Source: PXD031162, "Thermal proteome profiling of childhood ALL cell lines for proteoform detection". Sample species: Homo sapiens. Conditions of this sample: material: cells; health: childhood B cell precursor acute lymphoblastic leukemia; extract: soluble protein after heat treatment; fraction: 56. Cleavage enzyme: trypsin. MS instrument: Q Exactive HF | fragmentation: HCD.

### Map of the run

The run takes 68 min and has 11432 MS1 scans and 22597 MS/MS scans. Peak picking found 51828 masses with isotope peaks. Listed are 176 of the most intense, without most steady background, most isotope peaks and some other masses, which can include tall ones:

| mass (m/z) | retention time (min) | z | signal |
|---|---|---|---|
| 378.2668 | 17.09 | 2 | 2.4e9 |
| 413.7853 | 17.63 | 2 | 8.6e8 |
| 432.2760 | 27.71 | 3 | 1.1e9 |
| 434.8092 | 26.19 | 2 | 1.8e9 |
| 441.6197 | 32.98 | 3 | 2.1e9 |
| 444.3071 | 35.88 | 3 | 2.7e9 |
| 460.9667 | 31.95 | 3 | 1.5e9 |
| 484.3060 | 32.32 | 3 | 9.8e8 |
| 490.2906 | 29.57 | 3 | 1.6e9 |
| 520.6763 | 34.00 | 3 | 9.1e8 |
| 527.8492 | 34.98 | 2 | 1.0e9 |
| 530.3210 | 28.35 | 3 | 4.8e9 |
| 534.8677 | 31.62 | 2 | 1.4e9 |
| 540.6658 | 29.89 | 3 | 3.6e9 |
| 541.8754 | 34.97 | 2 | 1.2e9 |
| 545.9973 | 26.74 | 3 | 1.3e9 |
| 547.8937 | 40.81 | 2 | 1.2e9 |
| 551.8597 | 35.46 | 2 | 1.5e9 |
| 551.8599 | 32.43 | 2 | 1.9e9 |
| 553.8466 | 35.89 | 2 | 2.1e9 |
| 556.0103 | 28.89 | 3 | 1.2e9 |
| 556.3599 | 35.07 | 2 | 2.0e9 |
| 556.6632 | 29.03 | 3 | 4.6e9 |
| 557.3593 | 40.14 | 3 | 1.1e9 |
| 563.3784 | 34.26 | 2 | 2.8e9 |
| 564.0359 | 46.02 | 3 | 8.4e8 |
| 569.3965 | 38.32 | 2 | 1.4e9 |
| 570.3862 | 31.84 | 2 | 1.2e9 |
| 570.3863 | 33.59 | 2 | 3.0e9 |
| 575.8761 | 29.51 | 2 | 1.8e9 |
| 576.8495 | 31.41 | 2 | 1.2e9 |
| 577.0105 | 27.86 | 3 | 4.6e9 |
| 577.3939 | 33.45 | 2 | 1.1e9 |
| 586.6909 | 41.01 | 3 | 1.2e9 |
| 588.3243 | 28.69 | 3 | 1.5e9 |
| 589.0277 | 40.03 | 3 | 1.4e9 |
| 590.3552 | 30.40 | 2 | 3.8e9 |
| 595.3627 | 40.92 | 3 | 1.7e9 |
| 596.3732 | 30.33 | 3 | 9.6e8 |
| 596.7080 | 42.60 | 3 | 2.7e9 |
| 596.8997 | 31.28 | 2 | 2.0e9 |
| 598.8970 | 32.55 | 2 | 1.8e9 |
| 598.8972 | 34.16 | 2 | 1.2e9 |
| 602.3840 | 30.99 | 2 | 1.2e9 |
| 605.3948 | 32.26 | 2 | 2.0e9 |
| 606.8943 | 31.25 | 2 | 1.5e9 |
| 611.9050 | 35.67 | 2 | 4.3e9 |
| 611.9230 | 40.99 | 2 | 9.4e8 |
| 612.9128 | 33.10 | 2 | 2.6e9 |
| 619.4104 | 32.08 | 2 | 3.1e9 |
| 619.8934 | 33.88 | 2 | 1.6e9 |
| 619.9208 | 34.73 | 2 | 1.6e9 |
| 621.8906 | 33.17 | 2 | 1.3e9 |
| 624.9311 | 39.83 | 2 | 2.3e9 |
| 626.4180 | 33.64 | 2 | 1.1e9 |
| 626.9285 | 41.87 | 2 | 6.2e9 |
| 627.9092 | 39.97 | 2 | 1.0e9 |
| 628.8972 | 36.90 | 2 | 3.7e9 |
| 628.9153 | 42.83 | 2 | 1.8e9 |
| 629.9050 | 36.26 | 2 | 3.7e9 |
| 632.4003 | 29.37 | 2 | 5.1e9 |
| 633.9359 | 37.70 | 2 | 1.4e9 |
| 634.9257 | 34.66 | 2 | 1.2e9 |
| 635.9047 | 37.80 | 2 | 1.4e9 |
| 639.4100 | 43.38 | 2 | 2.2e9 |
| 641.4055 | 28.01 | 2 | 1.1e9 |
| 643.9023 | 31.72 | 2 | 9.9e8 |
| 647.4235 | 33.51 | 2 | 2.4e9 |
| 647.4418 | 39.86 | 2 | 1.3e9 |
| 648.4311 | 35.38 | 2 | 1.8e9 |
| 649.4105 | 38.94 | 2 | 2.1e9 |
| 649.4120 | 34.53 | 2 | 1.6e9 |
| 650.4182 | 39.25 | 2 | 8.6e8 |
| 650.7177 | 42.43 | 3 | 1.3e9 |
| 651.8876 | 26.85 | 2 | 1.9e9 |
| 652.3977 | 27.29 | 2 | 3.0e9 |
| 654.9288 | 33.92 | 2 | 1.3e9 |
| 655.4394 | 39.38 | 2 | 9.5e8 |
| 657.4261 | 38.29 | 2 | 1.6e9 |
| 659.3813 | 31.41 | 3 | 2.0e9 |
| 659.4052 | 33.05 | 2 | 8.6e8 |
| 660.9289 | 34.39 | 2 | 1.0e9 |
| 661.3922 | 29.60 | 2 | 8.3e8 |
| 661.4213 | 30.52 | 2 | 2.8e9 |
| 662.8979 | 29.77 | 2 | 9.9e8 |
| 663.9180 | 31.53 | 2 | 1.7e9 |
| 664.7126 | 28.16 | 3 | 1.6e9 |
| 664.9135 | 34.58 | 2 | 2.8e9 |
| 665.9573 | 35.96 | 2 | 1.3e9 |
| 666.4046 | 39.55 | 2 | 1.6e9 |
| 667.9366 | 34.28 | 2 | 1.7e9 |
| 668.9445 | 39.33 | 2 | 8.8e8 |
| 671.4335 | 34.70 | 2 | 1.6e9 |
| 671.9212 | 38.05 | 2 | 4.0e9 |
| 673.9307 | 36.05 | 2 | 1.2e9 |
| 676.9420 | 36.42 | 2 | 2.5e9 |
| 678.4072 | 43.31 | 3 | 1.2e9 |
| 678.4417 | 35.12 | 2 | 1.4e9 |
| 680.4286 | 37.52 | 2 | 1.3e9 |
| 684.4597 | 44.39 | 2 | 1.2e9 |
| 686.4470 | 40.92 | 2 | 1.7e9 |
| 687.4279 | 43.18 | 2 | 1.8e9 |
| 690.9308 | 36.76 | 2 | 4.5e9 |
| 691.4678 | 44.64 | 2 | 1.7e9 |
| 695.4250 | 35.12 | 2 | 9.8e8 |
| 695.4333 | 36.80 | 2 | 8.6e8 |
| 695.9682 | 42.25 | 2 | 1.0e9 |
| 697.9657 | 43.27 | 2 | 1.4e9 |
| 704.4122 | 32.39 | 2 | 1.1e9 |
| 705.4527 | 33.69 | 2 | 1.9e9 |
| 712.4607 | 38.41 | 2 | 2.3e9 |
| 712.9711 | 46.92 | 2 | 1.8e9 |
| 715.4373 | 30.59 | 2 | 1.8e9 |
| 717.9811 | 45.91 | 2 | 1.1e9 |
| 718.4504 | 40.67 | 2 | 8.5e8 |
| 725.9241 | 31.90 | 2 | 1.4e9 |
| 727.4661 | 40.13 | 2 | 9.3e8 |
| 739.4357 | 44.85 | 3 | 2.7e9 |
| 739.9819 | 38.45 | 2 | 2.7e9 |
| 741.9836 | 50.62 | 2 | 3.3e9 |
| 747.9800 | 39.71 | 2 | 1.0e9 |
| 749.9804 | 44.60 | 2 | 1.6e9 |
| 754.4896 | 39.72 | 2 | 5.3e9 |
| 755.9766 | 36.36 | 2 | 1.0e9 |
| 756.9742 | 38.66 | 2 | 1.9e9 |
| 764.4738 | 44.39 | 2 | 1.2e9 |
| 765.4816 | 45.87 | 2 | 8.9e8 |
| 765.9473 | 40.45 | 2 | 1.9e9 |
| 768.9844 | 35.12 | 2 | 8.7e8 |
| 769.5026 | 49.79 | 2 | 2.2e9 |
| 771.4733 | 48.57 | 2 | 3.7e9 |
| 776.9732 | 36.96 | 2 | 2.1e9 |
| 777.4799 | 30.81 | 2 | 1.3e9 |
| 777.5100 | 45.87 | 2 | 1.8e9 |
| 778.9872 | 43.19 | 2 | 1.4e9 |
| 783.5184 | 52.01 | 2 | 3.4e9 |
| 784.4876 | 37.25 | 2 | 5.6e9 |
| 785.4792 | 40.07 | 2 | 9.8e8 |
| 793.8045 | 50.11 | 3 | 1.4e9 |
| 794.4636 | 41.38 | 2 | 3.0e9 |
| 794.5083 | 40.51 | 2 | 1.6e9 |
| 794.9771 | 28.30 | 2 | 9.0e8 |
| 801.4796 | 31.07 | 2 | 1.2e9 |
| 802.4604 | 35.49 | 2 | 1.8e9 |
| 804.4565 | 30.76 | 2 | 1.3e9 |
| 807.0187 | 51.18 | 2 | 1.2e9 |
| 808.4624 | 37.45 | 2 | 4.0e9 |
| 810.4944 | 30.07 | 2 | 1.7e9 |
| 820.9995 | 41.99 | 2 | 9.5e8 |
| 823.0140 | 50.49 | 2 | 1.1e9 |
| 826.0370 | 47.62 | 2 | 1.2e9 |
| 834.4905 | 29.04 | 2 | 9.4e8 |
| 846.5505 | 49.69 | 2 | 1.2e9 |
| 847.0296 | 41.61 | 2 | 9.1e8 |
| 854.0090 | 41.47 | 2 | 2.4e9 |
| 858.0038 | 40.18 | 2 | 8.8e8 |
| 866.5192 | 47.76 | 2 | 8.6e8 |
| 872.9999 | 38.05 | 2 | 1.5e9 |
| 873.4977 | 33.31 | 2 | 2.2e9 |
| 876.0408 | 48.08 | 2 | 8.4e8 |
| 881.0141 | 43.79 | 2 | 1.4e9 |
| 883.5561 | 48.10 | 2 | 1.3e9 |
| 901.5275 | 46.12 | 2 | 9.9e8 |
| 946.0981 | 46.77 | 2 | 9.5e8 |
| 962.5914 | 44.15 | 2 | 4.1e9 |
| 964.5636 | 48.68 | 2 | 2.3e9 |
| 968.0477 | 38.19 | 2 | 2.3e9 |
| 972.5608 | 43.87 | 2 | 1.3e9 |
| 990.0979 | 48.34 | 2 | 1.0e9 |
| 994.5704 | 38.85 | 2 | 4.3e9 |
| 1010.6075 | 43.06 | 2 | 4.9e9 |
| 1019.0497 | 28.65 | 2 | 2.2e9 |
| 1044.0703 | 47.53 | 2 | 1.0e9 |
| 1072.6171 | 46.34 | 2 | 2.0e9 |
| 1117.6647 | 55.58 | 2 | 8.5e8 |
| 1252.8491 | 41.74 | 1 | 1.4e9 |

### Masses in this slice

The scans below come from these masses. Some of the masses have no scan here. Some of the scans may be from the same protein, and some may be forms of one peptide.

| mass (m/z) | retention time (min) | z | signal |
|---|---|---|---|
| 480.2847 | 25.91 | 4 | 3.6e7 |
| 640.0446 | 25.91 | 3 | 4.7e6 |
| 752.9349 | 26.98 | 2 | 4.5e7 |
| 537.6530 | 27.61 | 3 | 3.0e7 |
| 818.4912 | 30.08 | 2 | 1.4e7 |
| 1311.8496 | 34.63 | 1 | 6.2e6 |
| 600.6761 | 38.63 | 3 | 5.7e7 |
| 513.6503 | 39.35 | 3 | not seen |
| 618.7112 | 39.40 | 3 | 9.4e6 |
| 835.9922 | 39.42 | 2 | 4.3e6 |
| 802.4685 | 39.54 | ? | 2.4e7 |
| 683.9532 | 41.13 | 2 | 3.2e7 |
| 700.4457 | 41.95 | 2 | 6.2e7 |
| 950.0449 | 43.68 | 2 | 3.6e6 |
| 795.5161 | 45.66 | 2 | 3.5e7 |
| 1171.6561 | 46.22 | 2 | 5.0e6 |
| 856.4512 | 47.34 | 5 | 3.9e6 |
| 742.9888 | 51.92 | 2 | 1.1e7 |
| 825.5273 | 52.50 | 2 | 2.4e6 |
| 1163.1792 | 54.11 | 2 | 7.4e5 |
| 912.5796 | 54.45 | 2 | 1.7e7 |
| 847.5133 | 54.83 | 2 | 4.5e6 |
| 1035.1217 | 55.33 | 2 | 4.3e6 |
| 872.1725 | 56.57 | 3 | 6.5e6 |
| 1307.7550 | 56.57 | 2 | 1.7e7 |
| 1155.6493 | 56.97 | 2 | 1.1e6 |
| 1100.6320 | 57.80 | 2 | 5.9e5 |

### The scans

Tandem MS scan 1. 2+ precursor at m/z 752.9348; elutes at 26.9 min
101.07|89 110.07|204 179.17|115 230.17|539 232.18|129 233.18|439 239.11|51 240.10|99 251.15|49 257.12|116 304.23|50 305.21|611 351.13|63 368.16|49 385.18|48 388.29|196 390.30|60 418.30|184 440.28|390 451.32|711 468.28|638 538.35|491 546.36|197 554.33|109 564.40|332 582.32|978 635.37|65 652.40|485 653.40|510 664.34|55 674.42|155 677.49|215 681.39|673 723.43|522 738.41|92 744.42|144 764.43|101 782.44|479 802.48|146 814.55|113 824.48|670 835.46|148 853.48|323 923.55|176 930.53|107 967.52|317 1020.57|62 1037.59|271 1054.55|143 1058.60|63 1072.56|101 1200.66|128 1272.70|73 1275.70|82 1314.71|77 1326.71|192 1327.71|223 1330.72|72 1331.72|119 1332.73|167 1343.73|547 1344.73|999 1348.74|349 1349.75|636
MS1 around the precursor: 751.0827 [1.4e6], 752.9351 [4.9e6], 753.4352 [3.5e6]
Matched peaks: 582.32: b2 | 451.32: y1 | 681.39: b3 | 824.48: y5 | 468.28: b1 | 305.21: whole tag | 723.43: y4 | 653.40: a3 | 538.35: y2 | 652.40: y3 | 782.44: b4 | 440.28: a1 | 853.48: b5 | 967.52: b6 | 1037.59: y7 | 923.55: y6 | 835.46: b5-H2O | 744.42: prec-NH3^2+ | 1054.55: b7 | 554.33: a2 | 764.43: b4-H2O | 635.37: y3-NH3 | 1020.57: y7-NH3
Sequence: (tmtpro)-YNVTANSK(tmtpro) (confidence 0.99)
Protein: L-lactate dehydrogenase A chain (LDHA, P00338)

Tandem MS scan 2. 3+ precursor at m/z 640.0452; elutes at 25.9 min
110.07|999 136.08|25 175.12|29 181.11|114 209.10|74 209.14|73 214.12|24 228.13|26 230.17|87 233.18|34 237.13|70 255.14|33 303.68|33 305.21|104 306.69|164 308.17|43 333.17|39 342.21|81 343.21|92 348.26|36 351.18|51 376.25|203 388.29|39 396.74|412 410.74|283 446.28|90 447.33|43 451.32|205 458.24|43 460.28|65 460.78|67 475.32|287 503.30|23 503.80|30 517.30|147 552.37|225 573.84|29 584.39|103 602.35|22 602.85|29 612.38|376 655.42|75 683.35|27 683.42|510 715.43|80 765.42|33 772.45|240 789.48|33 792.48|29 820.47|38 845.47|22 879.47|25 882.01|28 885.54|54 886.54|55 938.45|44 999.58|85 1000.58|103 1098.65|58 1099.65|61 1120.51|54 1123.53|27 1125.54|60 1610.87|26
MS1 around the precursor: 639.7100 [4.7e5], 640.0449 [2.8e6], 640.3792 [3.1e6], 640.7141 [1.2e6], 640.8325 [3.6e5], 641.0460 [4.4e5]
Matched peaks: 110.07: Imm-H | 683.42: b4 | 612.38: b3 | 475.32: b2 | 410.74: b5^2+ | 772.45: y4 | 552.37: y2 | 451.32: y1 | 376.25: b1 | 306.69: b3^2+ | 517.30: b7^2+ | 181.11: int(HA-CO) | 305.21: whole tag | 1000.58: y6 iso1 | 584.39: a3 | 999.58: y6 | 342.21: b4^2+ | 715.43: y3 | 655.42: a4 | 209.10: int(HA) | 209.14: int(VH-CO) | 237.13: int(VH) | 460.78: b6^2+ iso1 | 460.28: b6^2+ | 1099.65: y7 iso1 | 1098.65: y7 | 886.54: y5 iso1 | 885.54: y5 | 351.18: int(HVN) | 447.33: a2 | 308.17: int(VHA) | 820.47: b5 | 348.26: a1 | 792.48: a5 | 602.85: b9^2+ iso1 | 573.84: b8^2+ | 228.13: int(NL) | 136.08: Imm-Y | 214.12: int(VN) | 602.35: b9^2+
Sequence: (tmtpro)-AVHAHVNLGYTK(tmtpro) (confidence 0.99)
Protein: Protein NipSnap homolog 3A (NIPSNAP3A, Q9UFN0)

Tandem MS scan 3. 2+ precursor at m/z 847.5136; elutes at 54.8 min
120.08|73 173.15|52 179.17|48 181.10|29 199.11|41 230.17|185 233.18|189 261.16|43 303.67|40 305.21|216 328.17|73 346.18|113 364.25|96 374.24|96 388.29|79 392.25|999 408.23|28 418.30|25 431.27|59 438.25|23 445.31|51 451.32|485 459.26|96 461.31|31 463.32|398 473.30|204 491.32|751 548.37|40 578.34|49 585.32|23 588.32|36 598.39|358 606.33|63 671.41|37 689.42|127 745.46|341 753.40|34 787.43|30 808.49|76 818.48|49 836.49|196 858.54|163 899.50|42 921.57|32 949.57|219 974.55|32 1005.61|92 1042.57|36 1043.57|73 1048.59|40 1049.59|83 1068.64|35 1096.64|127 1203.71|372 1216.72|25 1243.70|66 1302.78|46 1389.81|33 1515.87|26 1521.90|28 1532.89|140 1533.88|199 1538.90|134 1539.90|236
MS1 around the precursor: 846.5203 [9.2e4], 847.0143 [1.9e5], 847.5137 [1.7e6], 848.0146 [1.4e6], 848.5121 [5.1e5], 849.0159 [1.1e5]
Matched peaks: 392.25: b1 | 491.32: b2 | 451.32: y1 | 463.32: a2 | 1203.71: y7 | 598.39: y2 | 745.46: y3 | 949.57: b6 | 305.21: whole tag | 473.30: b2-H2O | 836.49: b5 | 858.54: y4 | 1096.64: b7 | 689.42: b4 | 346.18: int(PTF) | 364.25: a1 | 459.26: int(PTFL) | 1005.61: y5 | 808.49: a5 | 328.17: int(PTF-H2O) | 120.08: Imm-F | 1243.70: b8 | 606.33: int(PTFLF) | 818.48: b5-H2O | 1302.78: y8 | 261.16: int(FL) | 199.11: int(PT) | 671.41: b4-H2O | 1068.64: a7 | 753.40: int(PTFLFF) | 921.57: a6 | 181.10: int(PT-H2O) | 408.23: int(FLF)
Sequence: (tmtpro)-SVPTFLFFK(tmtpro) (confidence 0.99)
Protein: Glutaredoxin-3 (GLRX3, O76003)

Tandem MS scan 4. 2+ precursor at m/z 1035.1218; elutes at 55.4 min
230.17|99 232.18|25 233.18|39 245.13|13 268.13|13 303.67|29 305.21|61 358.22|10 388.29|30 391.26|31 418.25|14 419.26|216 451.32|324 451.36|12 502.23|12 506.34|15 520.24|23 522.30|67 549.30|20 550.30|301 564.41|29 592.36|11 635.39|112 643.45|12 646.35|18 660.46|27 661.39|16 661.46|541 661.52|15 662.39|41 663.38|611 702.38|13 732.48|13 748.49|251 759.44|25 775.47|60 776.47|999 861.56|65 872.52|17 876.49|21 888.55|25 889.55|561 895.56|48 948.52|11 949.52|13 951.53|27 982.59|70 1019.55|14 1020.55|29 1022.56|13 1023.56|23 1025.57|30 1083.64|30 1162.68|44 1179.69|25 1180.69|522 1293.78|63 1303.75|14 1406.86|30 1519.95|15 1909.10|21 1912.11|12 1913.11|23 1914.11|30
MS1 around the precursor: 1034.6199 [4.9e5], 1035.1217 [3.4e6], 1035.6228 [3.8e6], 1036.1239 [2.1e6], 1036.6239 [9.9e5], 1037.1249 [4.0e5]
Matched peaks: 776.47: b4 | 663.38: b3 | 889.55: b5 | 661.46: y3 | 1180.69: y8 | 451.32: y1 | 550.30: b2 | 748.49: y4 | 419.26: b1 | 635.39: a3 | 982.59: y6 | 522.30: a2 | 861.56: a5 | 1293.78: y9 | 305.21: whole tag | 895.56: y5 | 1162.68: y8-H2O | 391.26: a1 | 1083.64: y7 | 1406.86: y10 | 564.41: y2 | 759.44: b4-NH3 | 520.24: int(PTSFS) | 646.35: b3-NH3 | 872.52: b5-NH3 | 1519.95: y11 | 1303.75: b9-H2O | 245.13: int(ML) | 643.45: y3-H2O | 358.22: int(MLL)
Sequence: (tmtpro)-NMLLIPTSFSPLK(tmtpro) (confidence 0.99)
Protein: Protein NipSnap homolog 3A (NIPSNAP3A, Q9UFN0)

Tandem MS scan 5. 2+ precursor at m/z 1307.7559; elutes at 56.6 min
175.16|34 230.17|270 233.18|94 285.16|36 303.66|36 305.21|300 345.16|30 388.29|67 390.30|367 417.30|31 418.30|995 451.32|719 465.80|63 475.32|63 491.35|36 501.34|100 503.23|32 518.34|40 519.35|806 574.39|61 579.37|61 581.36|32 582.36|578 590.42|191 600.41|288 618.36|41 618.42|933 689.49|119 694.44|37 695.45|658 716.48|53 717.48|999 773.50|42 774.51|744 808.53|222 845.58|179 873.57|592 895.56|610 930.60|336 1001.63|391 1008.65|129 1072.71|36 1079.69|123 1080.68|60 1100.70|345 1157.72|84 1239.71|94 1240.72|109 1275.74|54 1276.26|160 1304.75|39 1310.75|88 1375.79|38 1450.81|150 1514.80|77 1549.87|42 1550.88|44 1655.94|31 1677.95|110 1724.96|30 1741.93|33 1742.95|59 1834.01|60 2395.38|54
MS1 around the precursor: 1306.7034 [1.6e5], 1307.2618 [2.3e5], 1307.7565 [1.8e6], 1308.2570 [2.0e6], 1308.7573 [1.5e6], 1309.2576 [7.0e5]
Matched peaks: 717.48: b4 | 418.30: b1 | 618.42: b3 | 519.35: b2 | 774.51: b5 | 451.32: y1 | 695.45: y3 | 895.56: y5 | 873.57: b6 | 582.36: y2 | 1001.63: b8 | 390.30: a1 | 1100.70: b9 | 930.60: b7 | 305.21: whole tag | 600.41: b3-H2O | 808.53: y4 | 590.42: a3 | 845.58: a6 | 1450.81: y11-CH4SO | 1008.65: y6 | 1079.69: y7 | 689.49: a4 | 1677.95: y14-CH4SO | 1240.72: y8 iso1 | 501.34: b2-H2O | 1239.71: y8 | 1310.75: y9 | 1157.72: b10 | 1514.80: y11 | 1375.79: b12 | 491.35: a2 | 1072.71: a9 | 285.16: int(GVGA) | 1741.93: y14 | 345.16: int(C(cam)AI)
Sequence: (tmtpro)-ITVVGVGAVGM(ox)AC(cam)AISILMK(tmtpro) (confidence 0.99)
Protein: L-lactate dehydrogenase A chain (LDHA, P00338)

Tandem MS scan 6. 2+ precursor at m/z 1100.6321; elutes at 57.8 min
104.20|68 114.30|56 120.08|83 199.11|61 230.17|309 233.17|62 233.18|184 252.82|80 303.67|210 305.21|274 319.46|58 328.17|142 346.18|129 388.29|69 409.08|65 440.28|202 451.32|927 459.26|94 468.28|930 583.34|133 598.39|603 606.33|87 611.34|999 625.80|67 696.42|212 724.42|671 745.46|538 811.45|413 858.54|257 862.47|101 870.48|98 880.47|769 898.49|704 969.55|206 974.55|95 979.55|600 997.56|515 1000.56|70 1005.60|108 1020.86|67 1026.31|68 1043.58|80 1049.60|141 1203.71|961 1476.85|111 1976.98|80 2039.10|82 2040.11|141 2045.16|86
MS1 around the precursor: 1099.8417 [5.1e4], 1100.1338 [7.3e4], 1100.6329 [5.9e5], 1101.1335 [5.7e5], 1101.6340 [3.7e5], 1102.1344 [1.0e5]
Compared with scan 3, this peptide measures about 506.24 Da heavier. The peaks in common include scan 3's y1, y2, y3, y4, y5 and y7. Moved by the same mass: scan 3's b1 to 898.49 (b5 here), b2 to 997.56 (b6 here).
Matched peaks: 611.34: b2 | 1203.71: y7 | 468.28: b1 | 451.32: y1 | 880.47: b5-H2O | 898.49: b5 | 724.42: b3 | 598.39: y2 | 979.55: b6-H2O | 745.46: y3 | 997.56: b6 | 811.45: b4 | 305.21: whole tag | 858.54: y4 | 696.42: a3 | 969.55: a6 | 440.28: a1 | 328.17: int(PTF-H2O) | 583.34: a2 | 346.18: int(PTF) | 1476.85: y10 | 1005.60: y5 | 870.48: a5 | 459.26: int(PTFL) | 606.33: int(PTFLF) | 120.08: Imm-F | 199.11: int(PT)
Sequence: (tmtpro)-YE(me)ISSVPTFLFFK(tmtpro) (confidence 0.90)
Protein: Glutaredoxin-3 (GLRX3, O76003)

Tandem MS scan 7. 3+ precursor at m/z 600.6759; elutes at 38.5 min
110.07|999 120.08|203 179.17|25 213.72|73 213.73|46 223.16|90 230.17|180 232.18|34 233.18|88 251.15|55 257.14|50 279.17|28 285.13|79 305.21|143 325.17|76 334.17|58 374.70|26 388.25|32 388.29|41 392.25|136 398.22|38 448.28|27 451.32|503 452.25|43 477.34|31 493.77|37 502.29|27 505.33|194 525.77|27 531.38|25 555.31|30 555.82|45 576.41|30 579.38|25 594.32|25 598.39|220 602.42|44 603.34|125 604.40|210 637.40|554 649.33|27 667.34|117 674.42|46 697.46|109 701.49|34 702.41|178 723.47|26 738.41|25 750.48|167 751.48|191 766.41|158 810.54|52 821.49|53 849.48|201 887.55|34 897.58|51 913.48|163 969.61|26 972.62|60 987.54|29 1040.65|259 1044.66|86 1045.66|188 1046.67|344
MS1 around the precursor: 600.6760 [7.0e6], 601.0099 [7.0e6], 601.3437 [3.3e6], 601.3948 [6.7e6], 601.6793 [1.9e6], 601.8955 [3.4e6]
Matched peaks: 110.07: Imm-H | 637.40: y2 | 451.32: y1 | 120.08: Imm-F | 849.48: b5-CH4SO | 702.41: b4-CH4SO | 750.48: y3 | 913.48: b5 | 766.41: b4 | 305.21: whole tag | 603.34: b3-CH4SO | 667.34: b3 | 223.16: int(HI-CO) | 285.13: int(FH) | 251.15: int(HI) | 257.14: int(FH-CO) | 452.25: b1 | 398.22: int(FHI) | 887.55: y4 | 502.29: b2-CH4SO | 525.77: b6^2+ | 649.33: b3-H2O | 738.41: a4
Sequence: (tmtpro)-M(ox)NTVFHIWK(tmtpro) (confidence 0.99)
Protein: Protein NipSnap homolog 3A (NIPSNAP3A, Q9UFN0)

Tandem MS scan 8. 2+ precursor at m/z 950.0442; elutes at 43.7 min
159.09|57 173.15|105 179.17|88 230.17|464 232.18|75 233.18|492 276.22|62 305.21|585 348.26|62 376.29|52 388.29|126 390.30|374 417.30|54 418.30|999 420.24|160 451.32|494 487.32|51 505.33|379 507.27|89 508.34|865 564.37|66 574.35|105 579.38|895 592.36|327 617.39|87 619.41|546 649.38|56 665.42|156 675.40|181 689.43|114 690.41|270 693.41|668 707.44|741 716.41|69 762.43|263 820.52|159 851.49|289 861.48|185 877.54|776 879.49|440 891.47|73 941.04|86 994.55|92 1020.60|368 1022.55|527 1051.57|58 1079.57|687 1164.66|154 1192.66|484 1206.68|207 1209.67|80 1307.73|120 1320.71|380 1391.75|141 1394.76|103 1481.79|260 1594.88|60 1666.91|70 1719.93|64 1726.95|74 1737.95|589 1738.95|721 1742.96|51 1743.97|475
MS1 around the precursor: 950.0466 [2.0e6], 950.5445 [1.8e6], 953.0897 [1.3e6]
Matched peaks: 418.30: b1 | 579.38: y3 | 508.34: y2 | 877.54: y6 | 707.44: y4 | 1079.57: b7 | 693.41: b4 | 305.21: whole tag | 1022.55: b6 | 451.32: y1 | 1192.66: b8 | 879.49: b5 | 1320.71: b9 | 505.33: b2 | 390.30: a1 | 1020.60: y7 | 592.36: b3 | 851.49: a5 | 690.41: y4-NH3 | 1481.79: y11 | 1206.68: y8 | 861.48: b5-H2O | 675.40: b4-H2O | 820.52: y5 | 665.42: a4 | 1164.66: a8 | 1391.75: b10 | 1307.73: y9 | 689.43: y4-H2O | 574.35: b3-H2O | 1394.76: y10 | 994.55: a6 | 941.04: prec-H2O^2+ | 564.37: a3 | 1051.57: a7 | 159.09: Imm-W | 487.32: b2-H2O
Sequence: (tmtpro)-LSSTWE(me)GIQAGK(tmtpro) (confidence 0.90)
Protein: Transaldolase (TALDO1, P37837)

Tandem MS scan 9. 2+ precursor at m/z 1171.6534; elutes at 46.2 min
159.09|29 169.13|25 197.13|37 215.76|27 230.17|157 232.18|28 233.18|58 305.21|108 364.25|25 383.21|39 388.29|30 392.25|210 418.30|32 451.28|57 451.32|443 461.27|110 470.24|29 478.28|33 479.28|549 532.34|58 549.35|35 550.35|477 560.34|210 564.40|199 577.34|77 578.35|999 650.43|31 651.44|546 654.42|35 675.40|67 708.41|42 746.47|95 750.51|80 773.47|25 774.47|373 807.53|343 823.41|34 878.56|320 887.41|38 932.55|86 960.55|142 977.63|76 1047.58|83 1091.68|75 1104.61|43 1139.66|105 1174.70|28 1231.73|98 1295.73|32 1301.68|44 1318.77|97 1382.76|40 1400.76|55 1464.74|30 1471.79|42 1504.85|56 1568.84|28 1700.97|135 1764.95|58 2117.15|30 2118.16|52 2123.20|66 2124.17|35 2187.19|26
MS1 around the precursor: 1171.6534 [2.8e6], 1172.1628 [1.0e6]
Matched peaks: 578.35: b3 | 479.28: b2 | 651.44: y3 | 550.35: a3 | 451.32: y1 | 774.47: b5 | 807.53: y5 | 878.56: y6 | 560.34: b3-H2O | 392.25: b1 | 564.40: y2 | 960.55: b6 | 1700.97: y14-CH4SO | 461.27: b2-H2O | 305.21: whole tag | 1139.66: prec-CH4SO^2+ | 1231.73: y10-CH4SO | 1318.77: y11-CH4SO | 746.47: a5 | 932.55: a6 | 1047.58: b7 | 750.51: y4 | 977.63: y7 | 1091.68: y8 | 675.40: b4 | 1764.95: y14 | 451.28: a2 | 1504.85: y12-CH4SO | 1400.76: b11-CH4SO | 1301.68: b10-CH4SO | 1104.61: b8 | 1471.79: b12-CH4SO | 1382.76: y11 | 383.21: int(PVW) | 197.13: int(VP) | 1295.73: y10 | 1464.74: b11 | 159.09: Imm-W | 470.24: int(PVWS) | 1174.70: y9-CH4SO | 1568.84: y12 | 169.13: int(VP-CO) | 364.25: a1
Sequence: (tmtpro)-SSVPVWSGM(ox)NVAGVSLK(tmtpro) (confidence 0.99)
Protein: L-lactate dehydrogenase A chain (LDHA, P00338)

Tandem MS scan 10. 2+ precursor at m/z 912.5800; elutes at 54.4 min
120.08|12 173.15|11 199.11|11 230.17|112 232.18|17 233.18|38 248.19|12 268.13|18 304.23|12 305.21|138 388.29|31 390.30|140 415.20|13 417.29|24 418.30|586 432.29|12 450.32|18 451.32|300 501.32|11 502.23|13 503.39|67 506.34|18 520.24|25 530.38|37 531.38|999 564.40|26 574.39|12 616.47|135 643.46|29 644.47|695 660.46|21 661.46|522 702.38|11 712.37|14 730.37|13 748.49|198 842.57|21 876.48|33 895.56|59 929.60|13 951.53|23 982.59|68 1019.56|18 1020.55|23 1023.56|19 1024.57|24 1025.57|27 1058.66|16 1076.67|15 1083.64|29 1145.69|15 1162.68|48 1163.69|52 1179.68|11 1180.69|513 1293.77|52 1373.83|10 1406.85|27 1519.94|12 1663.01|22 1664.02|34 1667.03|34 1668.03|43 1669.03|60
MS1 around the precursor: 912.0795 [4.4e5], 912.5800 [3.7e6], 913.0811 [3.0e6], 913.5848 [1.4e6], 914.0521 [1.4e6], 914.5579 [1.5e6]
Relative to scan 4, the neutral mass is about 245.08 Da lighter. Recurring here: that scan's y3, y4, y5, y6, y7, y8, y9 and y10. Shifted by that mass: that scan's b3 to 418.30 (b1 here), b4 to 531.38 (b2 here), b5 to 644.47 (b3 here).
Matched peaks: 531.38: b2 | 644.47: b3 | 418.30: b1 | 661.46: y3 | 1180.69: y8 | 451.32: y1 | 748.49: y4 | 390.30: a1 | 305.21: whole tag | 616.47: a3 | 982.59: y6 | 503.39: a2 | 895.56: y5 | 1163.69: b8 | 1293.77: y9 | 1162.68: y8-H2O | 1083.64: y7 | 1406.85: y10 | 564.40: y2 | 520.24: int(PTSFS) | 842.57: b5 | 1058.66: b7-H2O | 1145.69: b8-H2O | 1076.67: b7 | 929.60: b6 | 120.08: Imm-F | 199.11: int(PT) | 1373.83: b10
Sequence: (tmtpro)-LLIPTSFSPLK(tmtpro) (confidence 0.99)
Protein: Protein NipSnap homolog 3A (NIPSNAP3A, Q9UFN0)

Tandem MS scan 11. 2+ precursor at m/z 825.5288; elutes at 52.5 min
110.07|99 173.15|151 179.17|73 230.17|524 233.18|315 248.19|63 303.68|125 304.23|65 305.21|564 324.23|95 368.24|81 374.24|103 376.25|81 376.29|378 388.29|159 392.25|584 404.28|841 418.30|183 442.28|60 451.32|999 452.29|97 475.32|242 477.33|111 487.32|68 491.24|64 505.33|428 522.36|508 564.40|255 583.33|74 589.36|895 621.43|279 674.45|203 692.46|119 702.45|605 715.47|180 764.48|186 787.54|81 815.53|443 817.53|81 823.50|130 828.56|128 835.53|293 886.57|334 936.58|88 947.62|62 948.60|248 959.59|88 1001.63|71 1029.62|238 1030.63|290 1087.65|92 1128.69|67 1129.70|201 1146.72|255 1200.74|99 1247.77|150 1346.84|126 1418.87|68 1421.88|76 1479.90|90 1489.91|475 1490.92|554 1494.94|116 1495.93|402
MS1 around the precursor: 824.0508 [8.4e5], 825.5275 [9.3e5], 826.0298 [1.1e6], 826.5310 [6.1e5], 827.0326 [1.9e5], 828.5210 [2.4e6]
Matched peaks: 451.32: y1 | 589.36: b3 | 404.28: b1 | 702.45: b4 | 305.21: whole tag | 522.36: y2 | 815.53: b5 | 505.33: y2-NH3 | 376.29: a1 | 886.57: b6 | 835.53: y5 | 1030.63: b7 iso1 | 621.43: y3 | 948.60: y6 | 475.32: b2 | 1029.62: b7 | 674.45: a4 | 764.48: y4 | 787.54: a5 | 1001.63: a7 | 1128.69: b8
Sequence: (tmtpro)-VANIIAE(me)VAK(tmtpro) (confidence 0.90)
Protein: Rap1 GTPase-GDP dissociation stimulator 1 (RAP1GDS1, P52306)

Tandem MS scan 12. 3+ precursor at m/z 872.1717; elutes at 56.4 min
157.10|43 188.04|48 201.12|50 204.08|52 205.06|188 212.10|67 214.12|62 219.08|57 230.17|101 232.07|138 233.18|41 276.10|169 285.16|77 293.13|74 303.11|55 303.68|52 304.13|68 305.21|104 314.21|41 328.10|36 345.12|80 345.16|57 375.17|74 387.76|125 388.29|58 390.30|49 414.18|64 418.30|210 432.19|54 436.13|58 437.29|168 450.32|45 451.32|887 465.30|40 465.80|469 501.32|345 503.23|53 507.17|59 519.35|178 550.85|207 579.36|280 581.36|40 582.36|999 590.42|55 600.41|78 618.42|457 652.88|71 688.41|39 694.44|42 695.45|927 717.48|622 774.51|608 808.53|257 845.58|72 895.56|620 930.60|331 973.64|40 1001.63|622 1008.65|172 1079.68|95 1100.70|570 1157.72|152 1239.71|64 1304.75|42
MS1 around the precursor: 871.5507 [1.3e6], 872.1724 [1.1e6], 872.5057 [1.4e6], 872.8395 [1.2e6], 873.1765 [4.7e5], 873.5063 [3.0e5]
Same neutral mass as scan 5, in a different charge state and at about the same time. Shared peaks include scan 5's y1, y2, y3, y4, y5, y6, y7 and y8.
Matched peaks: 582.36: y2 | 695.45: y3 | 451.32: y1 | 717.48: b4 | 1001.63: b8 | 895.56: y5 | 774.51: b5 | 1100.70: b9 | 618.42: b3 | 930.60: b7 | 808.53: y4 | 418.30: b1 | 205.06: int(GM(ox)) | 519.35: b2 | 1008.65: y6 | 276.10: int(GM(ox)A) | 1157.72: b10 | 232.07: int(AC(cam)) | 305.21: whole tag | 1079.68: y7 | 600.41: b3-H2O | 285.16: int(GVGA) | 375.17: int(AVGM(ox)) | 304.13: int(VGM(ox)) | 1239.71: y8 | 214.12: int(GVG) | 436.13: int(GM(ox)AC(cam)) | 345.16: int(C(cam)AI) | 219.08: int(M(ox)A) | 590.42: a3 | 303.11: int(AC(cam)A) | 432.19: int(C(cam)AIS) | 204.08: int(AC(cam)-CO) | 201.12: int(TV) | 390.30: a1 | 157.10: int(VG) | 1304.75: b11 | 314.21: int(ISI) | 973.64: a8
Sequence: (tmtpro)-ITVVGVGAVGM(ox)AC(cam)AISILMK(tmtpro) (confidence 0.99)
Protein: L-lactate dehydrogenase A chain (LDHA, P00338)

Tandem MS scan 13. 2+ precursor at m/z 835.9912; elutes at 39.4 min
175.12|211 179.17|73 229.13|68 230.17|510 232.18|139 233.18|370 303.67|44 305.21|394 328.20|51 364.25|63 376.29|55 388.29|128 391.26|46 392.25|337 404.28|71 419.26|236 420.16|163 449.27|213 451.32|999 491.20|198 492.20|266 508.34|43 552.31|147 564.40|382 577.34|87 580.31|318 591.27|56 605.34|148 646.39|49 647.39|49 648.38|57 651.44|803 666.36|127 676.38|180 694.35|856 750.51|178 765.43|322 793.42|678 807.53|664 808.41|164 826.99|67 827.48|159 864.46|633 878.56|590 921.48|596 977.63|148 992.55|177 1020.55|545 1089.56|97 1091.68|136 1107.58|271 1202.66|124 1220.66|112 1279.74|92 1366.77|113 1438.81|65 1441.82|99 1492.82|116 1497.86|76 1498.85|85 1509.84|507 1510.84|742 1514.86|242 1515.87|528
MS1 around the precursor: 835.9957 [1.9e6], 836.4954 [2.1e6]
Relative to scan 9, this peptide measures about 671.32 Da lighter. Recurring here: scan 9's y1, y2, y3, y4, y5, y6, y7 and y8. Moved by the same mass: that scan's b11 to 793.42 (b5 here).
Matched peaks: 451.32: y1 | 694.35: b4 | 651.44: y3 | 793.42: b5 | 807.53: y5 | 864.46: b6 | 921.48: b7 | 878.56: y6 | 1020.55: b8 | 305.21: whole tag | 564.40: y2 | 392.25: b1 | 765.43: a5 | 580.31: b3 | 1107.58: b9 | 449.27: b2 | 750.51: y4 | 992.55: a8 | 827.48: prec-NH3^2+ | 977.63: y7 | 552.31: a3 | 1091.68: y8 | 666.36: a4 | 1202.66: b10-H2O | 1220.66: b10 | 1089.56: b9-H2O | 1279.74: y10 | 826.99: prec-H2O^2+ | 364.25: a1
Sequence: (tmtpro)-SGMNVAGVSLK(tmtpro) (confidence 0.99)
Protein: L-lactate dehydrogenase A chain (LDHA, P00338)

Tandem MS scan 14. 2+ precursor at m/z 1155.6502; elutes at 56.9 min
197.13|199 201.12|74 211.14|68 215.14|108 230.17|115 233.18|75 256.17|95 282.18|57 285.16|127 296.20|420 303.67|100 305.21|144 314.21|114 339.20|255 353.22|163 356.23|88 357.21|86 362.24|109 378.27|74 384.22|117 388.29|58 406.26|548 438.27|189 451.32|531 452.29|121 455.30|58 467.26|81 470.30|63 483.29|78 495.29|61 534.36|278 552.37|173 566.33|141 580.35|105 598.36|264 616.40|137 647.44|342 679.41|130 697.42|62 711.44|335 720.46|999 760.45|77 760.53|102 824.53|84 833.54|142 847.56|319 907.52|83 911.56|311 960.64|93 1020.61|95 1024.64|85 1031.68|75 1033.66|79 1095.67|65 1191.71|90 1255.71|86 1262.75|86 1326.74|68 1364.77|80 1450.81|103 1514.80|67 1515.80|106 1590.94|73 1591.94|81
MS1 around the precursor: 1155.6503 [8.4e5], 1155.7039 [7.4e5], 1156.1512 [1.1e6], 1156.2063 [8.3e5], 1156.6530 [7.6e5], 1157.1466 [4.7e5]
Against scan 12, this peptide measures about 304.21 Da lighter. The peaks in common include that scan's y1. Moved by the same mass: scan 12's b2 to 215.14, b3 to 314.21, b5 to 470.30, b8 to 697.42.
Matched peaks: 451.32: y1 | 296.20: b3-H2O | 647.44: y3-CH4SO | 711.44: y3 | 847.56: y5-CH4SO | 911.56: y5 | 534.36: y2-CH4SO | 598.36: y2 | 197.13: b2-H2O | 305.21: whole tag | 679.41: b8-H2O | 285.16: int(GVGA) | 452.29: b5-H2O | 314.21: b3 | 215.14: b2 | 1515.80: y11 iso1 | 580.35: y2-H2O | 1450.81: y11-CH4SO | 760.53: y4-CH4SO | 256.17: int(VVG) | 960.64: y6-CH4SO | 1191.71: y8-CH4SO | 1255.71: y8 | 357.21: int(TVVG) | 1262.75: y9-CH4SO | 1024.64: y6 | 824.53: y4 | 1031.68: y7-CH4SO | 1326.74: y9 | 1514.80: y11 | 1095.67: y7 | 470.30: b5 | 697.42: b8
Sequence: ITVVGVGAVGMAC(cam)AISILM(ox)K(tmtpro) (confidence 0.99)
Protein: L-lactate dehydrogenase A chain (LDHA, P00338)

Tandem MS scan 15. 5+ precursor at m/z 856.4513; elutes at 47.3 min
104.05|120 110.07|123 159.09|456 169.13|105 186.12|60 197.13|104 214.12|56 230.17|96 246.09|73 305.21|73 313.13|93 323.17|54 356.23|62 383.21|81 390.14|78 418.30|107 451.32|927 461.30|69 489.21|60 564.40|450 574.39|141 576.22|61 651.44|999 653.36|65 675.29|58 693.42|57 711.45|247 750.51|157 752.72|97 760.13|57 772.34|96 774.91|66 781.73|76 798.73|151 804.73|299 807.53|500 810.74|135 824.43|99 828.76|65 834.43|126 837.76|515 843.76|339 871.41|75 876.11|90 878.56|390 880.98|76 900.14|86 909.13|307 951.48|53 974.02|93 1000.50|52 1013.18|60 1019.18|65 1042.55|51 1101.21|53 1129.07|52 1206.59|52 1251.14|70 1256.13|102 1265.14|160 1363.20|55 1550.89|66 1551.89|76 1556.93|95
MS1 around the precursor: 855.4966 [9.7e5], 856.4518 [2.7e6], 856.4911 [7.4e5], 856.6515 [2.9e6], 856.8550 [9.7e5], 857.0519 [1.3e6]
Matched peaks: 651.44: y3 | 451.32: y1 | 807.53: y5 | 159.09: Imm-W | 564.40: y2 | 878.56: y6 | 843.76: b21^3+ | 909.13: b23^3+ | 711.45: b4 | 1265.14: b21^2+ | 750.51: y4 | 574.39: b3 | 810.74: b20^3+ | 110.07: Imm-H | 104.05: Imm-M | 418.30: b1 | 169.13: int(VP-CO) | 197.13: int(VP) | 1256.13: b21-H2O^2+ | 752.72: b18^3+ | 974.02: b15^2+ | 876.11: b22^3+ | 383.21: int(PVW) | 390.14: int(SGMN) | 880.98: b13^2+ | 781.73: b19^3+ | 305.21: whole tag | 246.09: int(MN) | 461.30: b6^2+ | 774.91: b11^2+ | 1019.18: b26^3+ | 653.36: b9^2+ | 356.23: b4^2+ | 186.12: int(NV-CO) | 214.12: int(NV) | 1363.20: b23^2+ | 1206.59: b20-H2O^2+ | 1042.55: b16^2+
Sequence: (tmtpro)-LGVHPLSC(cam)HGWVLGEHGDSSVPVWSGMNVAGVSLK(tmtpro) selected as M+1 (confidence 0.95)
Protein: L-lactate dehydrogenase A chain (LDHA, P00338)

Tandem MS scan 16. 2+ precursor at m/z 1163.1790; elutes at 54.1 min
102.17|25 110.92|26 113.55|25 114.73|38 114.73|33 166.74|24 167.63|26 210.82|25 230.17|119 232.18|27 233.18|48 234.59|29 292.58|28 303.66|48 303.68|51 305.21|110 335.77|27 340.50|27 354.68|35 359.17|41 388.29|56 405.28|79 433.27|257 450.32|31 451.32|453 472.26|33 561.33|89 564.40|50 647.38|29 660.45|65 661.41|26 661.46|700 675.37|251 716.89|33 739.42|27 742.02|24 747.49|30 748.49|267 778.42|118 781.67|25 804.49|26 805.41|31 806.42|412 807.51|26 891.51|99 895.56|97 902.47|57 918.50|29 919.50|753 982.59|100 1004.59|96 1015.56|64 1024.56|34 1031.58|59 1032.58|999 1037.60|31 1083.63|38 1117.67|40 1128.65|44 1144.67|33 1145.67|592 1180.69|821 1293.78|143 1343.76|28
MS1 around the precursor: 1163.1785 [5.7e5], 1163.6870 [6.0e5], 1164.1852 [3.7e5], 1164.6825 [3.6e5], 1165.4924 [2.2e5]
Compared with scan 4, the neutral mass is about 256.11 Da heavier. Shared peaks include scan 4's y1, y2, y3, y4, y5, y6, y8 and y9. Shifted by that mass: scan 4's b1 to 675.37 (b3 here), b2 to 806.42 (b4 here), b3 to 919.50 (b5 here), b4 to 1032.58 (b6 here), b5 to 1145.67 (b7 here).
Matched peaks: 1032.58: b6 | 1180.69: y8 | 919.50: b5 | 661.46: y3 | 1145.67: b7 | 451.32: y1 | 806.42: b4 | 748.49: y4 | 433.27: b1 | 675.37: b3 | 1293.78: y9 | 778.42: a4 | 305.21: whole tag | 982.59: y6 | 891.51: a5 | 895.56: y5 | 1004.59: a6 | 561.33: b2 | 405.28: a1 | 1015.56: b6-NH3 | 902.47: b5-NH3 | 564.40: y2 | 1128.65: b7-NH3 | 359.17: int(NML) | 1117.67: a7 | 472.26: int(NMLL) | 1343.76: b9
Sequence: (tmtpro)-QQNMLLIPTSFSPLK(tmtpro) (confidence 0.99)
Protein: Protein NipSnap homolog 3A (NIPSNAP3A, Q9UFN0)

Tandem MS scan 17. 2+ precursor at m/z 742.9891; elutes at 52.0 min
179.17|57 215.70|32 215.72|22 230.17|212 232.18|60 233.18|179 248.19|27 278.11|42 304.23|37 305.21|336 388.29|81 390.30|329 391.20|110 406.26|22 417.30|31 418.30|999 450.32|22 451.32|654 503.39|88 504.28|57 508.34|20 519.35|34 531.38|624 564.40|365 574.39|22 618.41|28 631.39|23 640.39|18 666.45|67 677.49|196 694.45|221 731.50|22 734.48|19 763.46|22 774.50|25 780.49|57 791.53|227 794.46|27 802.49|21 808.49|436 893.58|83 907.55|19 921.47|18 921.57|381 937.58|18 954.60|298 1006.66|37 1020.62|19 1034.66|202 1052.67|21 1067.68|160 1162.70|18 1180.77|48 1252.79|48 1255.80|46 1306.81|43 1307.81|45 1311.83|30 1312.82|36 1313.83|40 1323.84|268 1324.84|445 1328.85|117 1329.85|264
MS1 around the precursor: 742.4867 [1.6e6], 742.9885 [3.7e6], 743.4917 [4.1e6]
Matched peaks: 418.30: b1 | 451.32: y1 | 531.38: b2 | 808.49: b4 | 921.57: b5 | 564.40: y2 | 305.21: whole tag | 390.30: a1 | 954.60: y5 | 791.53: y4 | 694.45: b3 | 1034.66: b6 | 677.49: y3 | 1067.68: y6 | 391.20: int(IYN) | 503.39: a2 | 893.58: a5 | 666.45: a3 | 780.49: a4 | 504.28: int(IYNL) | 278.11: int(YN) | 1006.66: a6 | 774.50: y4-NH3 | 734.48: prec-NH3^2+ | 937.58: y5-NH3
Sequence: (tmtpro)-LIYNLLK(tmtpro) (confidence 0.99)
Protein: L-lactate dehydrogenase A chain (LDHA, P00338)

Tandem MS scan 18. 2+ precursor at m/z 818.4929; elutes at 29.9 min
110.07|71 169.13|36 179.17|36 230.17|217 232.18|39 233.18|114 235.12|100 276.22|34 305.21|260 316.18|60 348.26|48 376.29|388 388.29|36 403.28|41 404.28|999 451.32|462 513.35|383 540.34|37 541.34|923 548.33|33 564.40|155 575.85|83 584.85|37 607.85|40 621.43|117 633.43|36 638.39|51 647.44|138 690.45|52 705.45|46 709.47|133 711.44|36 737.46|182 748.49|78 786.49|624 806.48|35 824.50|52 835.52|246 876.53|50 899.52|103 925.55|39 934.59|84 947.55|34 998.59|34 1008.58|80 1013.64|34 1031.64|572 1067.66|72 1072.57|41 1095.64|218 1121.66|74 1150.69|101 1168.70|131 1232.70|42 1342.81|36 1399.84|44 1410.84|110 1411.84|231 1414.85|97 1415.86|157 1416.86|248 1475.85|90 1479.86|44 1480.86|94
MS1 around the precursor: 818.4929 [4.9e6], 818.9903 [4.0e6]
Matched peaks: 404.28: b1 | 541.34: b2 | 786.49: prec-CH4SO^2+ | 1031.64: y7-CH4SO | 451.32: y1 | 376.29: a1 | 513.35: a2 | 305.21: whole tag | 835.52: y5-CH4SO | 1095.64: y7 | 737.46: b4 | 564.40: y2 | 647.44: y3-CH4SO | 709.47: a4 | 1168.70: y8-CH4SO | 899.52: y5 | 235.12: int(HP) | 934.59: y6-CH4SO | 1008.58: b7-CH4SO | 748.49: y4-CH4SO | 1121.66: b8-CH4SO | 110.07: Imm-H | 824.50: b5 | 638.39: b3 | 1232.70: y8 | 1072.57: b7 | 607.85: y8-H2O^2+ | 925.55: b6 | 711.44: y3 | 806.48: b5-H2O | 998.59: y6 | 548.33: y7^2+
Sequence: (tmtpro)-VHPVSTM(ox)IK(tmtpro) (confidence 0.99)
Protein: L-lactate dehydrogenase A chain (LDHA, P00338)

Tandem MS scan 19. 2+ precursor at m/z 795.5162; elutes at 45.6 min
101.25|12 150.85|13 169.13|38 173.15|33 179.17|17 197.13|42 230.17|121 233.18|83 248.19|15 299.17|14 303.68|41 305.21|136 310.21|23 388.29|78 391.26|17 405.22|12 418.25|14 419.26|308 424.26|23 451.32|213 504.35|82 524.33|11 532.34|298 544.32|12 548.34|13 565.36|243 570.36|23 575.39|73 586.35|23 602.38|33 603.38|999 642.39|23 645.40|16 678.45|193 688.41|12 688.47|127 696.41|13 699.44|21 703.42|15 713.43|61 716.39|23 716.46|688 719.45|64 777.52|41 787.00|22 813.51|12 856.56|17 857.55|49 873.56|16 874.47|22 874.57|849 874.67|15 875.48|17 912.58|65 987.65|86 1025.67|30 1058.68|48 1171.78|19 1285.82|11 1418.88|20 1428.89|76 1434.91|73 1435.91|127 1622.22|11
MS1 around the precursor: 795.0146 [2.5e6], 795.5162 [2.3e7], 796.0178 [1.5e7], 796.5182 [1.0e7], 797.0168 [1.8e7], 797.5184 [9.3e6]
Matched peaks: 603.38: b3 | 874.57: y5 | 716.46: b4 | 419.26: b1 | 532.34: b2 | 565.36: y2 | 451.32: y1 | 678.45: y3 | 305.21: whole tag | 688.47: a4 | 987.65: y6 | 504.35: a2 | 575.39: a3 | 912.58: b6 | 857.55: y5-NH3 | 1058.68: y7 | 197.13: int(PV) | 777.52: y4 | 169.13: int(PV-CO) | 1025.67: b7 | 424.26: int(PVIN) | 586.35: b3-NH3 | 310.21: int(IPV) | 787.00: prec-NH3^2+ | 699.44: b4-NH3 | 1171.78: y8 | 391.26: a1 | 548.34: y2-NH3 | 813.51: b5
Sequence: (tmtpro)-NLAIPVINK(tmtpro) (confidence 0.99)
Protein: Rap1 GTPase-GDP dissociation stimulator 1 (RAP1GDS1, P52306)

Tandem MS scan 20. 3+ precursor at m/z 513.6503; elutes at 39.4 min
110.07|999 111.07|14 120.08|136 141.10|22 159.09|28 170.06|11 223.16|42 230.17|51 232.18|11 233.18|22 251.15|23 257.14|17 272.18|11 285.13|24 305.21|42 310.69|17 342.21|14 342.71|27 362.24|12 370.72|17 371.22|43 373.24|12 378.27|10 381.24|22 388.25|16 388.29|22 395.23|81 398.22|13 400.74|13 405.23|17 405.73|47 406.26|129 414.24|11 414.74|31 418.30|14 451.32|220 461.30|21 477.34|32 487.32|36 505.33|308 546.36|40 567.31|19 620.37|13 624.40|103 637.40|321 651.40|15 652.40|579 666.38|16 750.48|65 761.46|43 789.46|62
Compared with scan 7, this peptide measures about 261.08 Da lighter. The peaks in common include scan 7's y1, y2 and y3. Shifted by that mass, divided by the ion's charge: scan 7's b3 to 406.26 (b1 here), b4 to 505.33 (b2 here), b5 to 652.40 (b3 here), b6^2+ to 395.23 (b4^2+ here).
Matched peaks: 110.07: Imm-H | 652.40: b3 | 637.40: y2 | 505.33: b2 | 451.32: y1 | 120.08: Imm-F | 406.26: b1 | 624.40: a3 | 395.23: b4^2+ | 750.48: y3 | 789.46: b4 | 761.46: a4 | 223.16: int(HI-CO) | 305.21: whole tag | 487.32: b2-H2O | 477.34: a2 | 159.09: Imm-W | 285.13: int(FH) | 251.15: int(HI) | 257.14: int(FH-CO) | 310.69: y2-NH3^2+ | 620.37: y2-NH3 | 398.22: int(FHI) | 378.27: a1
Sequence: (tmtpro)-TVFHIWK(tmtpro) (confidence 0.99)
Protein: Protein NipSnap homolog 3A (NIPSNAP3A, Q9UFN0)

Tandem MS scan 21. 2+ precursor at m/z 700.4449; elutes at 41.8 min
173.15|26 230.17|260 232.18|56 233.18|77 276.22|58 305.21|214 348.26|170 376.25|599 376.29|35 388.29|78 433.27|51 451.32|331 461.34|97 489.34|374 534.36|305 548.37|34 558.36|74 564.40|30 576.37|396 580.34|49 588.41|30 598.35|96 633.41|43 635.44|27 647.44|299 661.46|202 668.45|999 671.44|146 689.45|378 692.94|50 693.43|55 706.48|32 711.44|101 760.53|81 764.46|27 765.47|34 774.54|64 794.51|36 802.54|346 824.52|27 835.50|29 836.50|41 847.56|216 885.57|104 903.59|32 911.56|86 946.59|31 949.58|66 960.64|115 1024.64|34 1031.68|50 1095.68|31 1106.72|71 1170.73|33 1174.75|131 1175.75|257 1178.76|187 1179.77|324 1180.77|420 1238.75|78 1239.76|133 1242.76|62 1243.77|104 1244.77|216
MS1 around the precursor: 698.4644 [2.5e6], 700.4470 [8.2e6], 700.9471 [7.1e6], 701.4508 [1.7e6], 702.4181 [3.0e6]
Relative to scan 14, this peptide measures about 910.41 Da lighter. Recurring here: scan 14's y1, y2, y3, y4, y5 and y6.
Matched peaks: 668.45: prec-CH4SO^2+ | 376.25: b1 | 576.37: b3 | 689.45: b4 | 489.34: b2 | 802.54: b5 | 451.32: y1 | 534.36: y2-CH4SO | 647.44: y3-CH4SO | 847.56: y5-CH4SO | 305.21: whole tag | 661.46: a4 | 348.26: a1 | 671.44: b4-H2O | 960.64: y6-CH4SO | 885.57: b6-CH4SO | 711.44: y3 | 461.34: a2 | 598.35: y2 | 911.56: y5 | 760.53: y4-CH4SO | 558.36: b3-H2O | 949.58: b6 | 774.54: a5 | 693.43: y3-H2O | 580.34: y2-H2O | 1024.64: y6 | 548.37: a3 | 824.52: y4
Sequence: (tmtpro)-AISILM(ox)K(tmtpro) (confidence 0.98)
Protein: L-lactate dehydrogenase A chain (LDHA, P00338) (or a close relative)

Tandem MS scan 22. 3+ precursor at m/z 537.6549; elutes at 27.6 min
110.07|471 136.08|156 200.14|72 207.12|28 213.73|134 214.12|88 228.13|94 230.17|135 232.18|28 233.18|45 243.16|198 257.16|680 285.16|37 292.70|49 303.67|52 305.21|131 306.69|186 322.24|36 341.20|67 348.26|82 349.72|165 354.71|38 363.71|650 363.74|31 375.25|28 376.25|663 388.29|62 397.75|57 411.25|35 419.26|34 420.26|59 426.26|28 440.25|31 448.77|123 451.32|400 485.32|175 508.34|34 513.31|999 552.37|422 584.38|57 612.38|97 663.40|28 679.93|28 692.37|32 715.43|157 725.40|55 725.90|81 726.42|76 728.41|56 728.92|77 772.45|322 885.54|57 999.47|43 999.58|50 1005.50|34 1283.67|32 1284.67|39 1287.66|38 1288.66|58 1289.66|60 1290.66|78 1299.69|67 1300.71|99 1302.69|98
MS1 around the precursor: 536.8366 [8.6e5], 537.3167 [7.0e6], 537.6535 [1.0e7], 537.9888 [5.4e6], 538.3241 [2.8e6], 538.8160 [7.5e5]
Compared with scan 2, the neutral mass is about 307.17 Da lighter. Recurring here: scan 2's b1, y1, y2, y3, y4, y5 and y6. Moved by the same mass, divided by the ion's charge: scan 2's b5 to 513.31 (b2 here), b5^2+ to 257.16 (b2^2+ here), b6^2+ to 306.69 (b3^2+ here), b7^2+ to 363.71 (b4^2+ here), b8^2+ to 420.26 (b5^2+ here).
Matched peaks: 513.31: b2 | 257.16: b2^2+ | 376.25: b1 | 363.71: b4^2+ | 110.07: Imm-H | 552.37: y2 | 451.32: y1 | 772.45: y4 | 306.69: b3^2+ | 485.32: a2 | 715.43: y3 | 136.08: Imm-Y | 305.21: whole tag | 448.77: b6^2+ | 612.38: b3 | 228.13: int(NL) | 214.12: int(VN) | 348.26: a1 | 726.42: b4 | 200.14: int(NL-CO) | 420.26: b5^2+ | 885.54: y5 | 584.38: a3 | 999.58: y6 | 354.71: b4-H2O^2+ | 285.16: int(NLG) | 411.25: b5-H2O^2+ | 440.25: b6-NH3^2+
Sequence: (tmtpro)-AHVNLGYTK(tmtpro) (confidence 0.99)
Protein: Protein NipSnap homolog 3A (NIPSNAP3A, Q9UFN0) (or a close relative)

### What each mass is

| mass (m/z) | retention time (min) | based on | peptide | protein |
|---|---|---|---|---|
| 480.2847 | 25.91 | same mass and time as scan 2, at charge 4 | (tmtpro)-AVHAHVNLGYTK(tmtpro) | NIPSNAP3A |
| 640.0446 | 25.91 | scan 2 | (tmtpro)-AVHAHVNLGYTK(tmtpro) | NIPSNAP3A |
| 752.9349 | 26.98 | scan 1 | (tmtpro)-YNVTANSK(tmtpro) | LDHA |
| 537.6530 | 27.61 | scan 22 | (tmtpro)-AHVNLGYTK(tmtpro) | NIPSNAP3A (or a close relative) |
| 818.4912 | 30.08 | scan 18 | (tmtpro)-VHPVSTM(ox)IK(tmtpro) | LDHA |
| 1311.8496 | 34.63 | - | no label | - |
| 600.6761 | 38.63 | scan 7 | (tmtpro)-M(ox)NTVFHIWK(tmtpro) | NIPSNAP3A |
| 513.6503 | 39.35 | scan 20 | (tmtpro)-TVFHIWK(tmtpro) | NIPSNAP3A |
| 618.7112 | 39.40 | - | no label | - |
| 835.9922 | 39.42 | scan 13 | (tmtpro)-SGMNVAGVSLK(tmtpro) | LDHA |
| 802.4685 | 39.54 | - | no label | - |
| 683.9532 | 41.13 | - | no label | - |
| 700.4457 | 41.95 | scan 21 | (tmtpro)-AISILM(ox)K(tmtpro) | LDHA (or a close relative) |
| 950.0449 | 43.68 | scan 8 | (tmtpro)-LSSTWE(me)GIQAGK(tmtpro) | TALDO1 |
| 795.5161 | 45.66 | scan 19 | (tmtpro)-NLAIPVINK(tmtpro) | RAP1GDS1 |
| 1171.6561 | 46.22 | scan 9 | (tmtpro)-SSVPVWSGM(ox)NVAGVSLK(tmtpro) | LDHA |
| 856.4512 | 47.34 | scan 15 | (tmtpro)-LGVHPLSC(cam)HGWVLGEHGDSSVPVWSGMNVAGVSLK(tmtpro) selected as M+1 | LDHA |
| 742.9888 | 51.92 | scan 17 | (tmtpro)-LIYNLLK(tmtpro) | LDHA |
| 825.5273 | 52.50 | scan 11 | (tmtpro)-VANIIAE(me)VAK(tmtpro) | RAP1GDS1 |
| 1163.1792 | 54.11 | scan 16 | (tmtpro)-QQNMLLIPTSFSPLK(tmtpro) | NIPSNAP3A |
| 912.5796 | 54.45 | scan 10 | (tmtpro)-LLIPTSFSPLK(tmtpro) | NIPSNAP3A |
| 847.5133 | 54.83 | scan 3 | (tmtpro)-SVPTFLFFK(tmtpro) | GLRX3 |
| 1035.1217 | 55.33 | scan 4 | (tmtpro)-NMLLIPTSFSPLK(tmtpro) | NIPSNAP3A |
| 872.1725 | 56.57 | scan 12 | (tmtpro)-ITVVGVGAVGM(ox)AC(cam)AISILMK(tmtpro) | LDHA |
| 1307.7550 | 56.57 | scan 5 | (tmtpro)-ITVVGVGAVGM(ox)AC(cam)AISILMK(tmtpro) | LDHA |
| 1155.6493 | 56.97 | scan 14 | ITVVGVGAVGMAC(cam)AISILM(ox)K(tmtpro) | LDHA |
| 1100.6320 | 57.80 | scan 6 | (tmtpro)-YE(me)ISSVPTFLFFK(tmtpro) | GLRX3 |

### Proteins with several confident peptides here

- Scans 1, 5, 9, 12, 13, 14, 15, 17, 18 and 21: 8 peptides of L-lactate dehydrogenase A chain (LDHA, P00338). These scans cover residues 8-14, 23-42, 83-90, 178-212 and 270-278 of its 332 residues. 1 of the peptides could also come from a close relative.
- Scans 2, 4, 7, 10, 16, 20 and 22: 7 peptides of Protein NipSnap homolog 3A (NIPSNAP3A, Q9UFN0). These scans cover residues 81-89, 168-179 and 233-247 of its 247 residues. 1 of the peptides could also come from a close relative.
- Scans 3 and 6: 2 peptides of Glutaredoxin-3 (GLRX3, O76003). These scans cover residues 80-92 of its 335 residues.
- Scans 11 and 19: 2 peptides of Rap1 GTPase-GDP dissociation stimulator 1 (RAP1GDS1, P52306). These scans cover residues 68-77 and 387-395 of its 607 residues.